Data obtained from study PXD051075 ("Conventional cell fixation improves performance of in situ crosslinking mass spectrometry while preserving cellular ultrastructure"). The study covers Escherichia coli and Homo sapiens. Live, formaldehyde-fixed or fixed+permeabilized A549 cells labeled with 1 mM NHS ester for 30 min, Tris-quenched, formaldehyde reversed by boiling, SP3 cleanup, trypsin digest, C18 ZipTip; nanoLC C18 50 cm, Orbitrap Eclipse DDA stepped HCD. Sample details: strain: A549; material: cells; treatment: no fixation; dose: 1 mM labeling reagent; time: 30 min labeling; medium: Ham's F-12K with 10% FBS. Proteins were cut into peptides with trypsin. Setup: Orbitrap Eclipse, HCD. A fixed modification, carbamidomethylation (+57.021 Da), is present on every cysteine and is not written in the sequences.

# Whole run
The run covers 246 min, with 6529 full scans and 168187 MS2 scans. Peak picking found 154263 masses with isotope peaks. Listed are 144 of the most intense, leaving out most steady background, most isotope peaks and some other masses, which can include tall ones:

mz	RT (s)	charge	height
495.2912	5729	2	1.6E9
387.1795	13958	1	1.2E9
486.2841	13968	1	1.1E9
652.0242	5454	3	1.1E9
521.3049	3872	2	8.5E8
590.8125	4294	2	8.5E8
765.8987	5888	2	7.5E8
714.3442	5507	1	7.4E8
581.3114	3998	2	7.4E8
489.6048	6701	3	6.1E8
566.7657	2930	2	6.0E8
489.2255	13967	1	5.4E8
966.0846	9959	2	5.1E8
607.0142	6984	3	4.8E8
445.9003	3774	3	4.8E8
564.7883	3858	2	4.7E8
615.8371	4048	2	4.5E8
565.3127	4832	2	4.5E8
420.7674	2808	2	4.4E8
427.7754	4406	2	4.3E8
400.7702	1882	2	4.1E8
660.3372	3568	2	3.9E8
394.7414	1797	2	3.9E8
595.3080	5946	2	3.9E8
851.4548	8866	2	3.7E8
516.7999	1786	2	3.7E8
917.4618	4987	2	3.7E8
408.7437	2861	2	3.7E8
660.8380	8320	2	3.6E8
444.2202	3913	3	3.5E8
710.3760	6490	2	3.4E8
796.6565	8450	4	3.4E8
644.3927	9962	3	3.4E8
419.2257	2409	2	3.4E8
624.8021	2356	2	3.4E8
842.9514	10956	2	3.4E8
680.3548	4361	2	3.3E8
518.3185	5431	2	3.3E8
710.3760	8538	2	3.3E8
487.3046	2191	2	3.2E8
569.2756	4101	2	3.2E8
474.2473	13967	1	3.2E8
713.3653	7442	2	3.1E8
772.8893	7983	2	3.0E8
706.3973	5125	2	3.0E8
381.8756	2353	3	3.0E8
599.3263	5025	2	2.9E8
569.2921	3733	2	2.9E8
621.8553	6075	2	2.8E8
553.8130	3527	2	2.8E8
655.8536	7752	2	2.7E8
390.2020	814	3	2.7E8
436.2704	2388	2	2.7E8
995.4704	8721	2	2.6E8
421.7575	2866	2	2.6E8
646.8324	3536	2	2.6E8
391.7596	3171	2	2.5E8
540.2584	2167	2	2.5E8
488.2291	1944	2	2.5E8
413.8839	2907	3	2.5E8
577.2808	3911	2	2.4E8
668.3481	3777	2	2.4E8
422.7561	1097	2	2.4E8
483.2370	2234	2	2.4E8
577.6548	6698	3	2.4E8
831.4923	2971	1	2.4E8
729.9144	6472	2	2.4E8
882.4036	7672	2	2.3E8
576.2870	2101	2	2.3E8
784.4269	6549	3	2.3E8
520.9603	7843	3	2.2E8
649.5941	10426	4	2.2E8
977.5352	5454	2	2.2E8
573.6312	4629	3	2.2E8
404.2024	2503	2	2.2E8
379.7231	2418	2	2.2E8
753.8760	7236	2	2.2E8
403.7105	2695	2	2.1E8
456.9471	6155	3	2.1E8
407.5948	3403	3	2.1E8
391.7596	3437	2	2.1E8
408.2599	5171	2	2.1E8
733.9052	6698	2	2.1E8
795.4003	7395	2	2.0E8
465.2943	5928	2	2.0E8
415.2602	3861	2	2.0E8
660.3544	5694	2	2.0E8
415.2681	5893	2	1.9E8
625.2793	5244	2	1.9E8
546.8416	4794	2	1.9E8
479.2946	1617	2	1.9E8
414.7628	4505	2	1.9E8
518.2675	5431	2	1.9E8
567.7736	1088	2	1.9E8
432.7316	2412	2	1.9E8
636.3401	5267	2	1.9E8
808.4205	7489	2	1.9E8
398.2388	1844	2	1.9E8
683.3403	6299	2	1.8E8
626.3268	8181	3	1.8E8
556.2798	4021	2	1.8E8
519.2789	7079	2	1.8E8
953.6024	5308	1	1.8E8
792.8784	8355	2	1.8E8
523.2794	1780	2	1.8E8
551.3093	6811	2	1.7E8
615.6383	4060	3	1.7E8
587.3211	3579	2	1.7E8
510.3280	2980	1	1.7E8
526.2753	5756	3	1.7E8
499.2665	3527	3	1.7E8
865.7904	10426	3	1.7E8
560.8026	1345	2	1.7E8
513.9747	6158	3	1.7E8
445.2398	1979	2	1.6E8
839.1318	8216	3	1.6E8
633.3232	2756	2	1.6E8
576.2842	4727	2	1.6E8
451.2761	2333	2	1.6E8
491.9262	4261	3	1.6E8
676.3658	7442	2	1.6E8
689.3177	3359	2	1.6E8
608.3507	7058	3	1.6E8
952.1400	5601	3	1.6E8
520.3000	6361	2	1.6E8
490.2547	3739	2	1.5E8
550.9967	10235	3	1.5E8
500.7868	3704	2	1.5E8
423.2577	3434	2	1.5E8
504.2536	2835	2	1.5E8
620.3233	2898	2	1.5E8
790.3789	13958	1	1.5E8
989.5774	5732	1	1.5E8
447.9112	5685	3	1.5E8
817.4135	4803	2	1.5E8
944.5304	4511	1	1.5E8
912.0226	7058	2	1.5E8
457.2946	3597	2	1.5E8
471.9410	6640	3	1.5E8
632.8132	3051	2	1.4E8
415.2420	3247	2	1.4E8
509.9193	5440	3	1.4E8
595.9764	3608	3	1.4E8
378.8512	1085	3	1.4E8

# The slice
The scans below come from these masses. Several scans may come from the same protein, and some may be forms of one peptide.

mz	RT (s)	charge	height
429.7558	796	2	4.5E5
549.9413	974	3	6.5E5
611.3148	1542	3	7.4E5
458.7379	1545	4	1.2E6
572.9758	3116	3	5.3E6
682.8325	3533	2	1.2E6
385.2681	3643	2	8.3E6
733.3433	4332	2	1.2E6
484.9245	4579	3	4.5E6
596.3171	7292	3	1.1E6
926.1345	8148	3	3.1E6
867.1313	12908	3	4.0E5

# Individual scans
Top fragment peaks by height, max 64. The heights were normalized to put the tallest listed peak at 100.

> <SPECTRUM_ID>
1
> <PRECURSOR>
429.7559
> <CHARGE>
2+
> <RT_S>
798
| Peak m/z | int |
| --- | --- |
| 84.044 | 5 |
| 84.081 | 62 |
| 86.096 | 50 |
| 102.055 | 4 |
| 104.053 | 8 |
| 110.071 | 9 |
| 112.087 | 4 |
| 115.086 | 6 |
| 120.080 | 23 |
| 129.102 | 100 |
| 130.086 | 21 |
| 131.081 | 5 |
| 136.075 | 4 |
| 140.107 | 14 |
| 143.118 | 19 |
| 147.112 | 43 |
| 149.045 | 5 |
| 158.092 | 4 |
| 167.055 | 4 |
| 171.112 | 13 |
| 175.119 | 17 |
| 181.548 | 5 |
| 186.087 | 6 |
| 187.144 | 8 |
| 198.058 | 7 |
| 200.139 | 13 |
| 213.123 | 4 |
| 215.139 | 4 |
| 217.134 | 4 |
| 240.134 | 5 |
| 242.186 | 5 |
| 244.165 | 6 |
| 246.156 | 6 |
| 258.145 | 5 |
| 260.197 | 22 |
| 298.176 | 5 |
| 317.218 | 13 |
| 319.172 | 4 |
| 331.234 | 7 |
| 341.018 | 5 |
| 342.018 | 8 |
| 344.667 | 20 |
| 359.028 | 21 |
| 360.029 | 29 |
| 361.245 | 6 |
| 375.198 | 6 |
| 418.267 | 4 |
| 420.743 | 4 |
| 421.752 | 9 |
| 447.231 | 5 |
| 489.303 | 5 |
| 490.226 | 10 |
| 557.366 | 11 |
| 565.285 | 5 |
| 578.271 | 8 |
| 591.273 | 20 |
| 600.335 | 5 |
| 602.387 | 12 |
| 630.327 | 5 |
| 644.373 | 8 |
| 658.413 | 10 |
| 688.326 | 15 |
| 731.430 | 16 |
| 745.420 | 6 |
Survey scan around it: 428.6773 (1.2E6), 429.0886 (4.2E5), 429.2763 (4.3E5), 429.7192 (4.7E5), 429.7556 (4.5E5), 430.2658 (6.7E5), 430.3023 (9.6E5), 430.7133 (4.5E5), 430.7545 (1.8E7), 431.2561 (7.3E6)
Peak annotations:
147.112	y(1) +K
331.234	y(2) +K[Propionyl]
644.373	y(6)
745.420	y(7) +T
215.139	b(2) +IT
129.102	y(1)-H2O
130.086	y(1)-NH3
187.144	a(2)
244.165	a(3)
84.081	imm K-NH3
86.096	imm L/I
Sequences that fit:
1. ITGANAK[Propionyl]K (60%)
2. other (40%)

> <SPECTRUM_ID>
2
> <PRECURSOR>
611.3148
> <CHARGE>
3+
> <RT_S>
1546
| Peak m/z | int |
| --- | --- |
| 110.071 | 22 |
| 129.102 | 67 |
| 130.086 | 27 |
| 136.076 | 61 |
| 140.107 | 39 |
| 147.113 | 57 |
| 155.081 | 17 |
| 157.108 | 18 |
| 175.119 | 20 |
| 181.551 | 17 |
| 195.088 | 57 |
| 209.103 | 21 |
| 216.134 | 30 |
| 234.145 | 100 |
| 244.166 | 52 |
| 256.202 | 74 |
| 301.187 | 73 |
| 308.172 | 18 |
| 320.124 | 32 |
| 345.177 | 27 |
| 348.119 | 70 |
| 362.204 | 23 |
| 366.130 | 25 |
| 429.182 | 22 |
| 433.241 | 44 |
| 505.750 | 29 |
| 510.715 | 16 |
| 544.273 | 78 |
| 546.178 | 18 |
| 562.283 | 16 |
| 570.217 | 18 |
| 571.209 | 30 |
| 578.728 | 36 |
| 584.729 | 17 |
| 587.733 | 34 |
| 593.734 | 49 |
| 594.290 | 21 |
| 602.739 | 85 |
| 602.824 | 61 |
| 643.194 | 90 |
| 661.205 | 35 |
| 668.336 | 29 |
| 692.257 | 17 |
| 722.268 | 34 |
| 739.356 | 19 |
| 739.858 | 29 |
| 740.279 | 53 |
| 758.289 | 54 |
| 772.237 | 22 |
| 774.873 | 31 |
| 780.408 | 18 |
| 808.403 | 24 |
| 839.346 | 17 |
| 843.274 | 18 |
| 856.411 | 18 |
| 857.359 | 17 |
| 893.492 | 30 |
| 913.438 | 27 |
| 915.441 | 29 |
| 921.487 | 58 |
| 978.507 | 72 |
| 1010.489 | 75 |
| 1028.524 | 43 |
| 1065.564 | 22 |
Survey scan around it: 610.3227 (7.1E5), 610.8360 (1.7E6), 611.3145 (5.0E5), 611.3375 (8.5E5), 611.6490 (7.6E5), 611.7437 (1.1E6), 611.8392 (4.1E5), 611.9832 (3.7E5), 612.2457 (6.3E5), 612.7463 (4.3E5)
Peak annotations:
175.119	y(1) +R
668.336	y(6)
856.411	y(8) +ST
913.438	y(9) +G
1010.489	y(10) +P
505.750	y(10)^2
739.356	y(14)^2
774.873	y(15)^2 +A
157.108	y(1)-H2O
256.202	a(2)
110.071	imm H
739.858	y(14)^2 M+1
Sequences that fit:
1. K[Propionyl]VAHSDKPGSTSTASFR (30%)
2. KVAHSDK[Propionyl]PGSTSTASFR (5%)
3. other (65%)
Localization is not certain.

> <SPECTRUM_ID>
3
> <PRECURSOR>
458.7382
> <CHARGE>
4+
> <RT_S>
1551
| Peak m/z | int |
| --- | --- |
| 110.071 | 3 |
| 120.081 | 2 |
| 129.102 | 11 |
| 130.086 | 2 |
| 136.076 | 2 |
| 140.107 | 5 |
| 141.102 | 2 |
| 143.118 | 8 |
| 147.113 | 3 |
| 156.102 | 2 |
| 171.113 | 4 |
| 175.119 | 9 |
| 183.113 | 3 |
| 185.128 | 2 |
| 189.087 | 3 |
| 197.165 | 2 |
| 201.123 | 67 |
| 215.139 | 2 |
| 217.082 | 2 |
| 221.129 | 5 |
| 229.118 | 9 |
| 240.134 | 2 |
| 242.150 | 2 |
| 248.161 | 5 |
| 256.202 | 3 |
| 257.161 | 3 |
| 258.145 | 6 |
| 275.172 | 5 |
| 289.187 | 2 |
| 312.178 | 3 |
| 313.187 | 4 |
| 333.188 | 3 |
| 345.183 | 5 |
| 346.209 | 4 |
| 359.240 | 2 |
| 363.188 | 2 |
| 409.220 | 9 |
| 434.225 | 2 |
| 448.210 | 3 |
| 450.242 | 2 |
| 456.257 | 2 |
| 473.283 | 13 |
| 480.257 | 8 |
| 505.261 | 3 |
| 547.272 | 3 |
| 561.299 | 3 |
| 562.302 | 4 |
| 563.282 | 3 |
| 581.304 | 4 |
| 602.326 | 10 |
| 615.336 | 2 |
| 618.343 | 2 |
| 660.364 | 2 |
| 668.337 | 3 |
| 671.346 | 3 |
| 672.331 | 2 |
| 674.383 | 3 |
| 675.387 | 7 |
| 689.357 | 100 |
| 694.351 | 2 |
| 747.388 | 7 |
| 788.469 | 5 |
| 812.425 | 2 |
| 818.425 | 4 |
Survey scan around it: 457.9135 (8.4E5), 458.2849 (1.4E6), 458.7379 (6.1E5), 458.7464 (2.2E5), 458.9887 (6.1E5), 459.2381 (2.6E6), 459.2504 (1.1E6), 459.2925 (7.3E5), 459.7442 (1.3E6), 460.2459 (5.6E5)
Peak annotations:
175.119	y(1) +R
409.220	y(3) +SF
480.257	y(4) +A
581.304	y(5) +T
668.337	y(6) +S
694.351	b(6)
562.302	b(5)-NH3
256.202	a(2)
110.071	imm H
120.081	imm F
Sequences that fit:
1. K[Propionyl]VAHSDKPGSTSTASFR (35%)
2. STALQEGDVALELTEQK (20%)
3. other (45%)
Different peptides fit this precursor.

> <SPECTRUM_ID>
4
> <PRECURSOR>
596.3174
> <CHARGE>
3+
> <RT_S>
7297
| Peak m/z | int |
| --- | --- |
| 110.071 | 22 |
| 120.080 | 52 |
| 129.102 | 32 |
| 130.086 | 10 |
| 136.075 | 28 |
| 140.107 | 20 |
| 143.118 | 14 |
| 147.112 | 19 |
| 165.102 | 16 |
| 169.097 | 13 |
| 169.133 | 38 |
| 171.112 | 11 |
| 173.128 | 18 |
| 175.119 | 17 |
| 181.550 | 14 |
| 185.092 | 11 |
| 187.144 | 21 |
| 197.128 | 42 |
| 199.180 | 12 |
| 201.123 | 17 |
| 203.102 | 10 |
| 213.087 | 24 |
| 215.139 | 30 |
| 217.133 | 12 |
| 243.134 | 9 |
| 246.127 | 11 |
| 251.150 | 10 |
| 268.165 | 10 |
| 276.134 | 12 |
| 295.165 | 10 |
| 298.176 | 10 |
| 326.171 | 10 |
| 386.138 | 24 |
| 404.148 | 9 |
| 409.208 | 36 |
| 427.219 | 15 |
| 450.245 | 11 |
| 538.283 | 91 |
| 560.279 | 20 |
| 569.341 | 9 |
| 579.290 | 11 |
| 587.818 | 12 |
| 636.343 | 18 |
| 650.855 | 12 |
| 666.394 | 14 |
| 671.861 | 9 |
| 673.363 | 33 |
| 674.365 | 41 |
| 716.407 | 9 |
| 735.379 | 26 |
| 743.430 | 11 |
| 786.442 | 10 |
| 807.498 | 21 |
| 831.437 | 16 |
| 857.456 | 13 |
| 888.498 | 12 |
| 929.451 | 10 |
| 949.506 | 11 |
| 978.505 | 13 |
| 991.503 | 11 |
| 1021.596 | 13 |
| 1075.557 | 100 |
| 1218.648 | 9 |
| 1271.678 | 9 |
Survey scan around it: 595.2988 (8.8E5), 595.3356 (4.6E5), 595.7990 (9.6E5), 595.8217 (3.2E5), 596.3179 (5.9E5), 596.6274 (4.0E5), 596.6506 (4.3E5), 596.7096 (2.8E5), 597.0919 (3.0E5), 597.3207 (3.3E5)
Peak annotations:
147.112	y(1) +K
569.341	y(4) +THK[Propionyl]
716.407	y(5) +F
831.437	y(6) +D
978.505	y(7) +F
1075.557	y(8) +P
538.283	y(8)^2
587.818	y(9)^2 +V
1271.678	y(10) +P
636.343	y(10)^2
671.861	y(11)^2 +A
129.102	y(1)-H2O
130.086	y(1)-NH3
213.087	b(2)-H2O
326.171	b(3)-H2O
427.219	b(4)-H2O
203.102	a(2)
268.165	internal-APV
110.071	imm H
120.080	imm F
Sequences that fit:
1. ETITAPVPFDFTHK[Propionyl]K (90%)

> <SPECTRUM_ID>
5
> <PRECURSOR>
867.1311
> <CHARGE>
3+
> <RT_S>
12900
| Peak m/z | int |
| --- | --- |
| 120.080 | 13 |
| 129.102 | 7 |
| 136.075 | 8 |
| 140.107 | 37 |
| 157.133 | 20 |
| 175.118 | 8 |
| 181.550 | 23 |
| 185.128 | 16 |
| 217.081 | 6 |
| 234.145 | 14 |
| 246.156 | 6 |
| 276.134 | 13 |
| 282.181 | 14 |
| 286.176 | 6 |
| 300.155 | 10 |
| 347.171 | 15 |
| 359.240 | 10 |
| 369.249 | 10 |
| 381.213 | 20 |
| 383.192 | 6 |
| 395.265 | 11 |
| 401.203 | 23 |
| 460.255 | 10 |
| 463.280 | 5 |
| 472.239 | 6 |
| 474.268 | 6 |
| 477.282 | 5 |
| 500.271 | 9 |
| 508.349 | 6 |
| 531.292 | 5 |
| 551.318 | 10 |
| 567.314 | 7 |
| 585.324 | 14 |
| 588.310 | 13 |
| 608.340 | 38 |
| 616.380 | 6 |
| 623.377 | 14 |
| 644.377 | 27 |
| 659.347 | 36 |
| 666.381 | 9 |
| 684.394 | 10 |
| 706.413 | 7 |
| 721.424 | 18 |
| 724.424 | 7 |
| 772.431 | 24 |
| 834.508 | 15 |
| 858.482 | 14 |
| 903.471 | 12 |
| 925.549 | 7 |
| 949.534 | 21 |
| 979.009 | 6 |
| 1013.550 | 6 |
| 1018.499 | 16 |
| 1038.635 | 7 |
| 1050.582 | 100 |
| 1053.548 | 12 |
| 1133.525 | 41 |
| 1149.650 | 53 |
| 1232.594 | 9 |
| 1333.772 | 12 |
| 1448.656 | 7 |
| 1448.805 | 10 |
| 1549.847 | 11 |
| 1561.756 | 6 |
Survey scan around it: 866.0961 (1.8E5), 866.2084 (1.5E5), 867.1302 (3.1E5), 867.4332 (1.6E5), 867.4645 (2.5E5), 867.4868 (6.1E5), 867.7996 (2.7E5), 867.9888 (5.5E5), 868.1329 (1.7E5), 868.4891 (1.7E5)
Peak annotations:
175.118	y(1) +R
246.156	y(2) +A
359.240	y(3) +I
474.268	y(4) +D
588.310	y(5) +N
659.347	y(6) +A
772.431	y(7) +L
903.471	y(8) +M
1018.499	y(9) +D
1133.525	y(10) +D
1232.594	y(11) +V
1448.656	y(13) +DT
1561.756	y(14) +L
276.134	b(2) +FQ
347.171	b(3) +A
460.255	b(4) +L
644.377	b(5) +K[Propionyl]
925.549	b(7) +PK[Propionyl]
463.280	b(7)^2
1038.635	b(8) +L
684.394	b(11)^2 +LDT
616.380	a(5)
300.155	internal-DIA
369.249	internal-ALK[Propionyl]
395.265	internal-LK[Propionyl]P
508.349	internal-PK[Propionyl]LL
623.377	internal-PK[Propionyl]LLD
724.424	internal-PK[Propionyl]LLDT
120.080	imm F
Sequences that fit:
1. FQALK[Propionyl]PK[Propionyl]LLDTVDDMLANDIAR (90%)

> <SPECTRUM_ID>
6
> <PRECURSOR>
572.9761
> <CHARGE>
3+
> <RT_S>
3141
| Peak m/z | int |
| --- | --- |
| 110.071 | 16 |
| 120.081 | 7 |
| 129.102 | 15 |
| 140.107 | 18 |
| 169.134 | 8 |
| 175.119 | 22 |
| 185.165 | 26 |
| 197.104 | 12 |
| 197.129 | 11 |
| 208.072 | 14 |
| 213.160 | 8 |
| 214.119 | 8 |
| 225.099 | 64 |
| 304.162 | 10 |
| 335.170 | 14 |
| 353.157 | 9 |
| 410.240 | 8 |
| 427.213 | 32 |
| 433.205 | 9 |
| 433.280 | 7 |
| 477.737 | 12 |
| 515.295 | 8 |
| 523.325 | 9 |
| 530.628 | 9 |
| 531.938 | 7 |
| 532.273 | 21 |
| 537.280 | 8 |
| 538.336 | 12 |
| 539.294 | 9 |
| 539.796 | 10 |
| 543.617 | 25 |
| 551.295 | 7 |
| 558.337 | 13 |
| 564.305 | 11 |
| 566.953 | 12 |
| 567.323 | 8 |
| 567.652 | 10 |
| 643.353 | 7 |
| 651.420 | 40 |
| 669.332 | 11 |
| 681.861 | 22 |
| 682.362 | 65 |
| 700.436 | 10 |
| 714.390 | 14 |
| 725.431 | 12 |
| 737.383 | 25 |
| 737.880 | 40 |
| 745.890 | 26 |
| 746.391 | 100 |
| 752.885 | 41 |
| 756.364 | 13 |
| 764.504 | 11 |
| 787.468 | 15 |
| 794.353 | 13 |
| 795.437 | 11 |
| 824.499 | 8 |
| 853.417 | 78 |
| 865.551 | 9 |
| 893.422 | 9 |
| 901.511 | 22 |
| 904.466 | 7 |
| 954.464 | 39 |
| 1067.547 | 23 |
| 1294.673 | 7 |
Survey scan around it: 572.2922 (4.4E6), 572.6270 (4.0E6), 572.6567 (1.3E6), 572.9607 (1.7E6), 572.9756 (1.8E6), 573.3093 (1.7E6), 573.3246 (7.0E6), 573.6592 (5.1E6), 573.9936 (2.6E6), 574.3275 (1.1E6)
Peak annotations: nothing assigned
Sequences that fit: unknown

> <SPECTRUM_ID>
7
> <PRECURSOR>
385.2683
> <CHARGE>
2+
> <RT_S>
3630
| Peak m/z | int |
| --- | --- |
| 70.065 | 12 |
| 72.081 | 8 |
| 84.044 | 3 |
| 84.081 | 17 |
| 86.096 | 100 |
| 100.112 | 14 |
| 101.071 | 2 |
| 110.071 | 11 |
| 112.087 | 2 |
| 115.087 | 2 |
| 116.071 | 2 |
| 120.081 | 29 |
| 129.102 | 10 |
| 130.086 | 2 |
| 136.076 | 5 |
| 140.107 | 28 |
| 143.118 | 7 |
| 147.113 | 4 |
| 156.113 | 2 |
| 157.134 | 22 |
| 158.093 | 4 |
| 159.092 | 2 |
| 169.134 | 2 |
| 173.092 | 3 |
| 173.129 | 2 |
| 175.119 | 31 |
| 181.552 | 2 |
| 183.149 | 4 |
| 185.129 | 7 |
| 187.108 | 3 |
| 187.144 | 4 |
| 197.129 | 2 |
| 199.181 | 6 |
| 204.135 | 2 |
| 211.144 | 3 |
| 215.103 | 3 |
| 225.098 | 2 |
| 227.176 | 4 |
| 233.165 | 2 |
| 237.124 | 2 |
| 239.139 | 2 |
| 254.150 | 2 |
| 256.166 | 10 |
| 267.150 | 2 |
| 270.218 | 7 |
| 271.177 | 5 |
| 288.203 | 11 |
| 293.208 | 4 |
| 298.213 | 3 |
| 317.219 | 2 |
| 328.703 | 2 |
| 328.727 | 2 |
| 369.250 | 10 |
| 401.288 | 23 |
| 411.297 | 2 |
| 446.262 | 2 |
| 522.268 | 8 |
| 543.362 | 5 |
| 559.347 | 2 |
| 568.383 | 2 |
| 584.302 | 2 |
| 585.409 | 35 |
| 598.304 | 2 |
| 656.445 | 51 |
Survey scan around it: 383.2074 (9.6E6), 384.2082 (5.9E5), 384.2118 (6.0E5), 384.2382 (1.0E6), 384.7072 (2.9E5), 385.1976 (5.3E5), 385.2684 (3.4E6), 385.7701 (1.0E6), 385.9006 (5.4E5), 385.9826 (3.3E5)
Peak annotations:
175.119	y(1) +R
288.203	y(2) +L
401.288	y(3) +I
543.362	y(5) +AA
656.445	y(6) +L
328.727	y(6)^2
227.176	b(2) +IL
298.213	b(3) +A
369.250	b(4) +A
158.093	y(1)-NH3
271.177	y(2)-NH3
199.181	a(2)
270.218	a(3)
157.134	internal-LA-CO
185.129	internal-LA
256.166	internal-LAA
86.096	imm L/I
112.087	imm R-NH3
Sequences that fit:
1. ILAAILR (15%)
2. IIAAILR (15%)
3. LIAAILR (15%)
4. LIAALLR (15%)
5. other (40%)
The I/L forms fit the peaks equally well.

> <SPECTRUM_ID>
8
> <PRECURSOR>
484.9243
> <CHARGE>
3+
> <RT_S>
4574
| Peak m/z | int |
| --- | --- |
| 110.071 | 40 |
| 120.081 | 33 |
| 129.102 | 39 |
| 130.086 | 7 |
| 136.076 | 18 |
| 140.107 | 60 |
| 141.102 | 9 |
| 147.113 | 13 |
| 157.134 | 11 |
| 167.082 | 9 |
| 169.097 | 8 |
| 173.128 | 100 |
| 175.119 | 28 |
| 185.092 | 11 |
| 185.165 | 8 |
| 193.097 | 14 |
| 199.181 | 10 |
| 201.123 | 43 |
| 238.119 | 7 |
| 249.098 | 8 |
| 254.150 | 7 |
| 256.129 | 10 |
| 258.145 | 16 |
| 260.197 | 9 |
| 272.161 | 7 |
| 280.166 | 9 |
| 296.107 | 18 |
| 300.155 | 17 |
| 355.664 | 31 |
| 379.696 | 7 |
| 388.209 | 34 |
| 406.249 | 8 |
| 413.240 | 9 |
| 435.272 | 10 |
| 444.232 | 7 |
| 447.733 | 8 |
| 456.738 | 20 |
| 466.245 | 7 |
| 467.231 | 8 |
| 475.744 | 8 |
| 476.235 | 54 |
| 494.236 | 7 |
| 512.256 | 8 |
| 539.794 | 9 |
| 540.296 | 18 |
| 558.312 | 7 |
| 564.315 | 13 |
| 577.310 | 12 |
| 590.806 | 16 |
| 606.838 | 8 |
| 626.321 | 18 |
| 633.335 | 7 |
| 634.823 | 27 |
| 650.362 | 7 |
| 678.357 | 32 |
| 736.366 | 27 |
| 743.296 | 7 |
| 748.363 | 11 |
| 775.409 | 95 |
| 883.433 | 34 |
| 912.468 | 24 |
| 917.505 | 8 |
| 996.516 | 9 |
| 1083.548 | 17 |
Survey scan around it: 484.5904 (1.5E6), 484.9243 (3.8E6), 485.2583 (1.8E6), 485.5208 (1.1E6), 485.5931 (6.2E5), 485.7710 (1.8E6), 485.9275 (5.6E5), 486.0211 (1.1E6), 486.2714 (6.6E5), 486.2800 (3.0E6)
Peak annotations:
175.119	y(1) +R
435.272	y(3) +FI
564.315	y(4) +E
912.468	y(7) +HPN
456.738	y(7)^2
577.310	y(9)^2 +LQ
634.823	y(10)^2 +D
300.155	b(2) +K[Propionyl]D
413.240	b(3) +L
678.357	b(5) +QH
775.409	b(6) +P
388.209	b(6)^2
447.733	y(7)-H2O^2
512.256	y(8)-NH3^2
379.696	b(6)-NH3^2
157.134	a(1)
272.161	a(2)
650.362	a(5)
494.236	internal-DLQH
110.071	imm H
120.081	imm F
Sequences that fit:
1. K[Propionyl]DLQHPNEFIR (90%)

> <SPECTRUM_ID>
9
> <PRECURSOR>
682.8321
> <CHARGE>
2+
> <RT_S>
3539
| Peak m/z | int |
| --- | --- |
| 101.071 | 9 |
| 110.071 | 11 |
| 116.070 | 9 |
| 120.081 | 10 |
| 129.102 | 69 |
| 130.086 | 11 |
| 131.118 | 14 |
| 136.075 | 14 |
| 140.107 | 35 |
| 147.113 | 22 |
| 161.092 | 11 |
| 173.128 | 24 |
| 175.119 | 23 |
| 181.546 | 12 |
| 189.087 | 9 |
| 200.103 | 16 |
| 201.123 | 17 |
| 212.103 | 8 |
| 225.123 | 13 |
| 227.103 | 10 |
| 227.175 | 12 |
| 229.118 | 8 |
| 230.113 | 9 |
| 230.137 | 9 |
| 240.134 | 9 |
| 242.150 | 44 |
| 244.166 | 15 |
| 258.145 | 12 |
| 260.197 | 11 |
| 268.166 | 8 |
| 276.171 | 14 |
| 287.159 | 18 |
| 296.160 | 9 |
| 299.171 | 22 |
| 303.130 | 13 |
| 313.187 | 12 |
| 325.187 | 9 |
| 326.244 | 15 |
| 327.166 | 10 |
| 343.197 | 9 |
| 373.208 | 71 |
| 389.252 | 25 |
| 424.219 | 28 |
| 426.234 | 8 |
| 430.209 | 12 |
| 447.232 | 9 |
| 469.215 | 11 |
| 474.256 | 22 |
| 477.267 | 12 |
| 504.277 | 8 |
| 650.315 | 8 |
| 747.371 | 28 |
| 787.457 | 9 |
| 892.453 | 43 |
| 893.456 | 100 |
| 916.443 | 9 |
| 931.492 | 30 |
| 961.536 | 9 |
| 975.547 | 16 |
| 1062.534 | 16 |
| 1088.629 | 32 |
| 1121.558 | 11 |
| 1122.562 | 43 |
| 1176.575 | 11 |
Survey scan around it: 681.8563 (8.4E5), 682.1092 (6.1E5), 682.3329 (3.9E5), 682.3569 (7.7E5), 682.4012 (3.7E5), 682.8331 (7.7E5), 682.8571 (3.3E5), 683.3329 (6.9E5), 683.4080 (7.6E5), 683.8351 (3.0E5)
Peak annotations:
147.113	y(1) +K
373.208	y(3) +PE
474.256	y(4) +T
747.371	y(6) +CL
931.492	y(7) +K[Propionyl]
1062.534	y(8) +M
1176.575	y(9) +N
189.087	b(2) +ST
303.130	b(3) +N
129.102	y(1)-H2O
130.086	y(1)-NH3
258.145	y(2)-H2O
161.092	a(2)
430.209	internal-NMK[Propionyl]
Sequences that fit:
1. STNMK[Propionyl]CLTPEK (90%)

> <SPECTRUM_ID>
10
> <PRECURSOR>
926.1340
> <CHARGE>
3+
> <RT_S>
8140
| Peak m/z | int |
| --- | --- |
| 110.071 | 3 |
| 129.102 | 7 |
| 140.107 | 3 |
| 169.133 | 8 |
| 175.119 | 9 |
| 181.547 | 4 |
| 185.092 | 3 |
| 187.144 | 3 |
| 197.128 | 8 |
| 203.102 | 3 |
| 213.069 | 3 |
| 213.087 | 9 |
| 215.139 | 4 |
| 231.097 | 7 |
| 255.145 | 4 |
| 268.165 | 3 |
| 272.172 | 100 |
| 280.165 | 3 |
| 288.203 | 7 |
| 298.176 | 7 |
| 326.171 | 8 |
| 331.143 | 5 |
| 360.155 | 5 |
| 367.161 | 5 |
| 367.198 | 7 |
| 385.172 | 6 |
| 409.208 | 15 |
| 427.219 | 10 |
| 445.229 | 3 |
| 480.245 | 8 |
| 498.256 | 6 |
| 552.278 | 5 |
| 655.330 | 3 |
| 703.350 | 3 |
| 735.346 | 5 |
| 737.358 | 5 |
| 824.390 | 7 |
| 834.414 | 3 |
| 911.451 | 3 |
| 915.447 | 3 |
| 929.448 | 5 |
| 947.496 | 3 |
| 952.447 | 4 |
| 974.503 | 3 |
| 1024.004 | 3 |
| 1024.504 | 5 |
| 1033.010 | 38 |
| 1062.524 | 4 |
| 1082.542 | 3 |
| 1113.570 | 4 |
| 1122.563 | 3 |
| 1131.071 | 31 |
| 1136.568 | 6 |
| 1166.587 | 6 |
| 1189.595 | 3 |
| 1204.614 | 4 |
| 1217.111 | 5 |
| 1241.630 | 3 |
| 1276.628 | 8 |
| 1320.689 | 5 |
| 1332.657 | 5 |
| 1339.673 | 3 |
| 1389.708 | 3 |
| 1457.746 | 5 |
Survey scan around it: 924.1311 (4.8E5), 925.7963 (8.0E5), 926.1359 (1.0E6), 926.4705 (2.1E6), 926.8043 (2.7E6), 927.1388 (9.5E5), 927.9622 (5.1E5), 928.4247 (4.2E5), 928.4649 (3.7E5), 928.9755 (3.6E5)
Relative to scan 4, the neutral mass is about 989.45 Da heavier. Moved by the same mass, divided by the ion's charge: that scan's y(1) to 1136.568 (y(11) here), y(8)^2 to 1033.010 (y(18)^2 here), y(9)^2 to 1082.542 (y(19)^2 here), y(10)^2 to 1131.071 (y(20)^2 here), y(11)^2 to 1166.587 (y(21)^2 here).
Peak annotations:
367.198	y(3) +YGK
552.278	y(5) +GQ
737.358	y(8) +GGA
824.390	y(9) +S
952.447	y(10) +Q
1136.568	y(11) +K[Propionyl]
1320.689	y(12) +K[Propionyl]
1457.746	y(13) +H
1033.010	y(18)^2
1082.542	y(19)^2 +V
1131.071	y(20)^2 +P
1166.587	y(21)^2 +A
1217.111	y(22)^2 +T
231.097	b(2) +ET
445.229	b(4) +IT
129.102	y(1)-H2O
1024.004	y(18)-H2O^2
1024.504	y(18)-NH3^2
1122.563	y(20)-NH3^2
213.087	b(2)-H2O
326.171	b(3)-H2O
427.219	b(4)-H2O
498.256	b(5)-H2O
203.102	a(2)
268.165	internal-APV
360.155	internal-PFD
110.071	imm H
Sequences that fit:
1. ETITAPVPFDFTHK[Propionyl]K[Propionyl]QSGGAGQYGK (90%)

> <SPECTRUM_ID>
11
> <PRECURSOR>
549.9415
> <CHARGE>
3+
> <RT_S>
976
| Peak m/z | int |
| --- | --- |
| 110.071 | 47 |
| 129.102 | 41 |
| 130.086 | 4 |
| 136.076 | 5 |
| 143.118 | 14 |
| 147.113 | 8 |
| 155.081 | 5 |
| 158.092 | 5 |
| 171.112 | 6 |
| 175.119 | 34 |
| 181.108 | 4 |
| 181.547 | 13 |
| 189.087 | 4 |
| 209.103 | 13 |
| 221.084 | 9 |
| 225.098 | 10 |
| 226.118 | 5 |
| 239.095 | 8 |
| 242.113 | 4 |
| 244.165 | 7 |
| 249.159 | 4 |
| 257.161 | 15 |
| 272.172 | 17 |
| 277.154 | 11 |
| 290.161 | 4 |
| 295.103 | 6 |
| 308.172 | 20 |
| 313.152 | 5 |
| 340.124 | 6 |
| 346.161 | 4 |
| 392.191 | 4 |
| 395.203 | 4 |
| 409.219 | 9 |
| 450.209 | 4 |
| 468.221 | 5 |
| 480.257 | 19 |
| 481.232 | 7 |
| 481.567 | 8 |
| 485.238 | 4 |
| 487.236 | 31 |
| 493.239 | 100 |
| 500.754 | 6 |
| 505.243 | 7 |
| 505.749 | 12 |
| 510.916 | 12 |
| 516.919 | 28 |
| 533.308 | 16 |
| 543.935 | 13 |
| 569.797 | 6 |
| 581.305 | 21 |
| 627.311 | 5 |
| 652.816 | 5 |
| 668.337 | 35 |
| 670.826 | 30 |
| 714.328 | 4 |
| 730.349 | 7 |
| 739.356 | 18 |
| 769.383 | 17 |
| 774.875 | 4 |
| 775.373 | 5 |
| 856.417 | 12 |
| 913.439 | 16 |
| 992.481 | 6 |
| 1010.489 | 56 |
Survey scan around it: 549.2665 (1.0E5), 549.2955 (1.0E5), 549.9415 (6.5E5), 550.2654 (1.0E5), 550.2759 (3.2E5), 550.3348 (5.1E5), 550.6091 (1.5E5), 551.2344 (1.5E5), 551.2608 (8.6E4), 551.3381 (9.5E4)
Peak annotations:
175.119	y(1) +R
409.219	y(3) +SF
480.257	y(4) +A
581.305	y(5) +T
668.337	y(6) +S
769.383	y(7) +T
856.417	y(8) +S
913.439	y(9) +G
1010.489	y(10) +P
505.749	y(10)^2
569.797	y(11)^2 +K
627.311	y(12)^2 +D
670.826	y(13)^2 +S
739.356	y(14)^2 +H
493.239	y(14)^3
774.875	y(15)^2 +A
516.919	y(15)^3
171.112	b(2) +VA
308.172	b(3) +H
395.203	b(4) +S
158.092	y(1)-NH3
392.191	y(3)-NH3
992.481	y(10)-H2O
730.349	y(14)-H2O^2
290.161	b(3)-H2O
775.373	b(8)-NH3
143.118	a(2)
543.935	parent-H2O^3
155.081	internal-PG
181.108	internal-AH-CO
189.087	internal-ST
209.103	internal-AH
225.098	internal-HS
242.113	internal-PGS
340.124	internal-HSD
468.221	internal-HSDK
110.071	imm H
Sequences that fit:
1. VAHSDKPGSTSTASFR (99%)

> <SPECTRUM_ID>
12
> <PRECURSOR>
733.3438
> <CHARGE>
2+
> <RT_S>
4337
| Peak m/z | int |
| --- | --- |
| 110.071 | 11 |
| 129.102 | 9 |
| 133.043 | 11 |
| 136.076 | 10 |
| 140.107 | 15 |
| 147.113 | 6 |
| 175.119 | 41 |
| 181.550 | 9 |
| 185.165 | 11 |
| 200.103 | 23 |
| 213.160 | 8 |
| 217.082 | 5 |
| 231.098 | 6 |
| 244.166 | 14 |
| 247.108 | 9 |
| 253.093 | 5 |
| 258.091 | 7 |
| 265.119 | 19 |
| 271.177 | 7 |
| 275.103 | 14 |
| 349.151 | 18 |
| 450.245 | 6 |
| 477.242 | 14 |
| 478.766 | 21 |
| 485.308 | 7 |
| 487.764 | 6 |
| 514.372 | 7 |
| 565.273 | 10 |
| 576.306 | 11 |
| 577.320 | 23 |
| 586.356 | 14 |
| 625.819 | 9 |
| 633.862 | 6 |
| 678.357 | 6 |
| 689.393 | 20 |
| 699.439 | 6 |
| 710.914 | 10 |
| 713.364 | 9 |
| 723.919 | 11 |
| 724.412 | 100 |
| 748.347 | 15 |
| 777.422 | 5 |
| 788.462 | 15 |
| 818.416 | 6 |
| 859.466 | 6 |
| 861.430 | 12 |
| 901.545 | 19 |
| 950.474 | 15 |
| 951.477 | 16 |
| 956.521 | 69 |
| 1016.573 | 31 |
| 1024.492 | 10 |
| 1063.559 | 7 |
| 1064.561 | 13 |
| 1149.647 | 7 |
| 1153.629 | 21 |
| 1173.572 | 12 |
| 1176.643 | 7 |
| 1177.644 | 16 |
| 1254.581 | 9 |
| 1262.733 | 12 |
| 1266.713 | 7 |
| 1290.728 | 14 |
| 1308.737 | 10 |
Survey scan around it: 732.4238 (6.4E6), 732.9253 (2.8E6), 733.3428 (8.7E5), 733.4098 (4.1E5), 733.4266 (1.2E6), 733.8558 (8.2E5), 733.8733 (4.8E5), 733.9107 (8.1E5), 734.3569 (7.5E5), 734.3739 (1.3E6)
Peak annotations:
147.113	y(1) +K
244.166	y(2) +P
485.308	y(4) +GK[Propionyl]
586.356	y(5) +T
699.439	y(6) +I
859.466	y(7) +C
956.521	y(8) +P
478.766	y(8)^2
1173.572	y(10) +GC
129.102	y(1)-H2O
275.103	b(2)-H2O
265.119	a(2)
713.364	internal-PCITGK[Propionyl]
133.043	imm C(cam)
136.076	imm Y
Sequences that fit:
1. EYGCPCITGK[Propionyl]PK (90%)

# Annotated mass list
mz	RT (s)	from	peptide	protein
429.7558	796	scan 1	ITGANAK[Propionyl]K (uncertain)	EHD1 (or a close relative), if the peptide is right
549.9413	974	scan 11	VAHSDKPGSTSTASFR	VAPA
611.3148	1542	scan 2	K[Propionyl]VAHSDKPGSTSTASFR (only a guess)	VAPA, if the peptide is right
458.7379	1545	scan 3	K[Propionyl]VAHSDKPGSTSTASFR (only a guess)	VAPA, if the peptide is right
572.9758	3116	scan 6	unassigned	-
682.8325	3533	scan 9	STNMK[Propionyl]CLTPEK	COPB1
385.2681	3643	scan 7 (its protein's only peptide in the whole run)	ILAAILR (only a guess)	OR8U3 (or a close relative), if the peptide is right (rests on one peptide)
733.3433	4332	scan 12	EYGCPCITGK[Propionyl]PK	GFM1
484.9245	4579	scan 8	K[Propionyl]DLQHPNEFIR	COPB1
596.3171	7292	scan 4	ETITAPVPFDFTHK[Propionyl]K	GFM1
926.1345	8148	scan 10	ETITAPVPFDFTHK[Propionyl]K[Propionyl]QSGGAGQYGK	GFM1
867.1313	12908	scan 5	FQALK[Propionyl]PK[Propionyl]LLDTVDDMLANDIAR	EHD1

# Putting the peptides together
- Scans 4, 10 and 12: 3 peptides of Elongation factor G, mitochondrial (GFM1, Q96RP9). These scans cover residues 511-522 and 527-551 of its 751 residues.
- Scans 8 and 9: 2 peptides of Coatomer subunit beta (COPB1, P53618). These scans cover residues 107-117 and 872-882 of its 953 residues.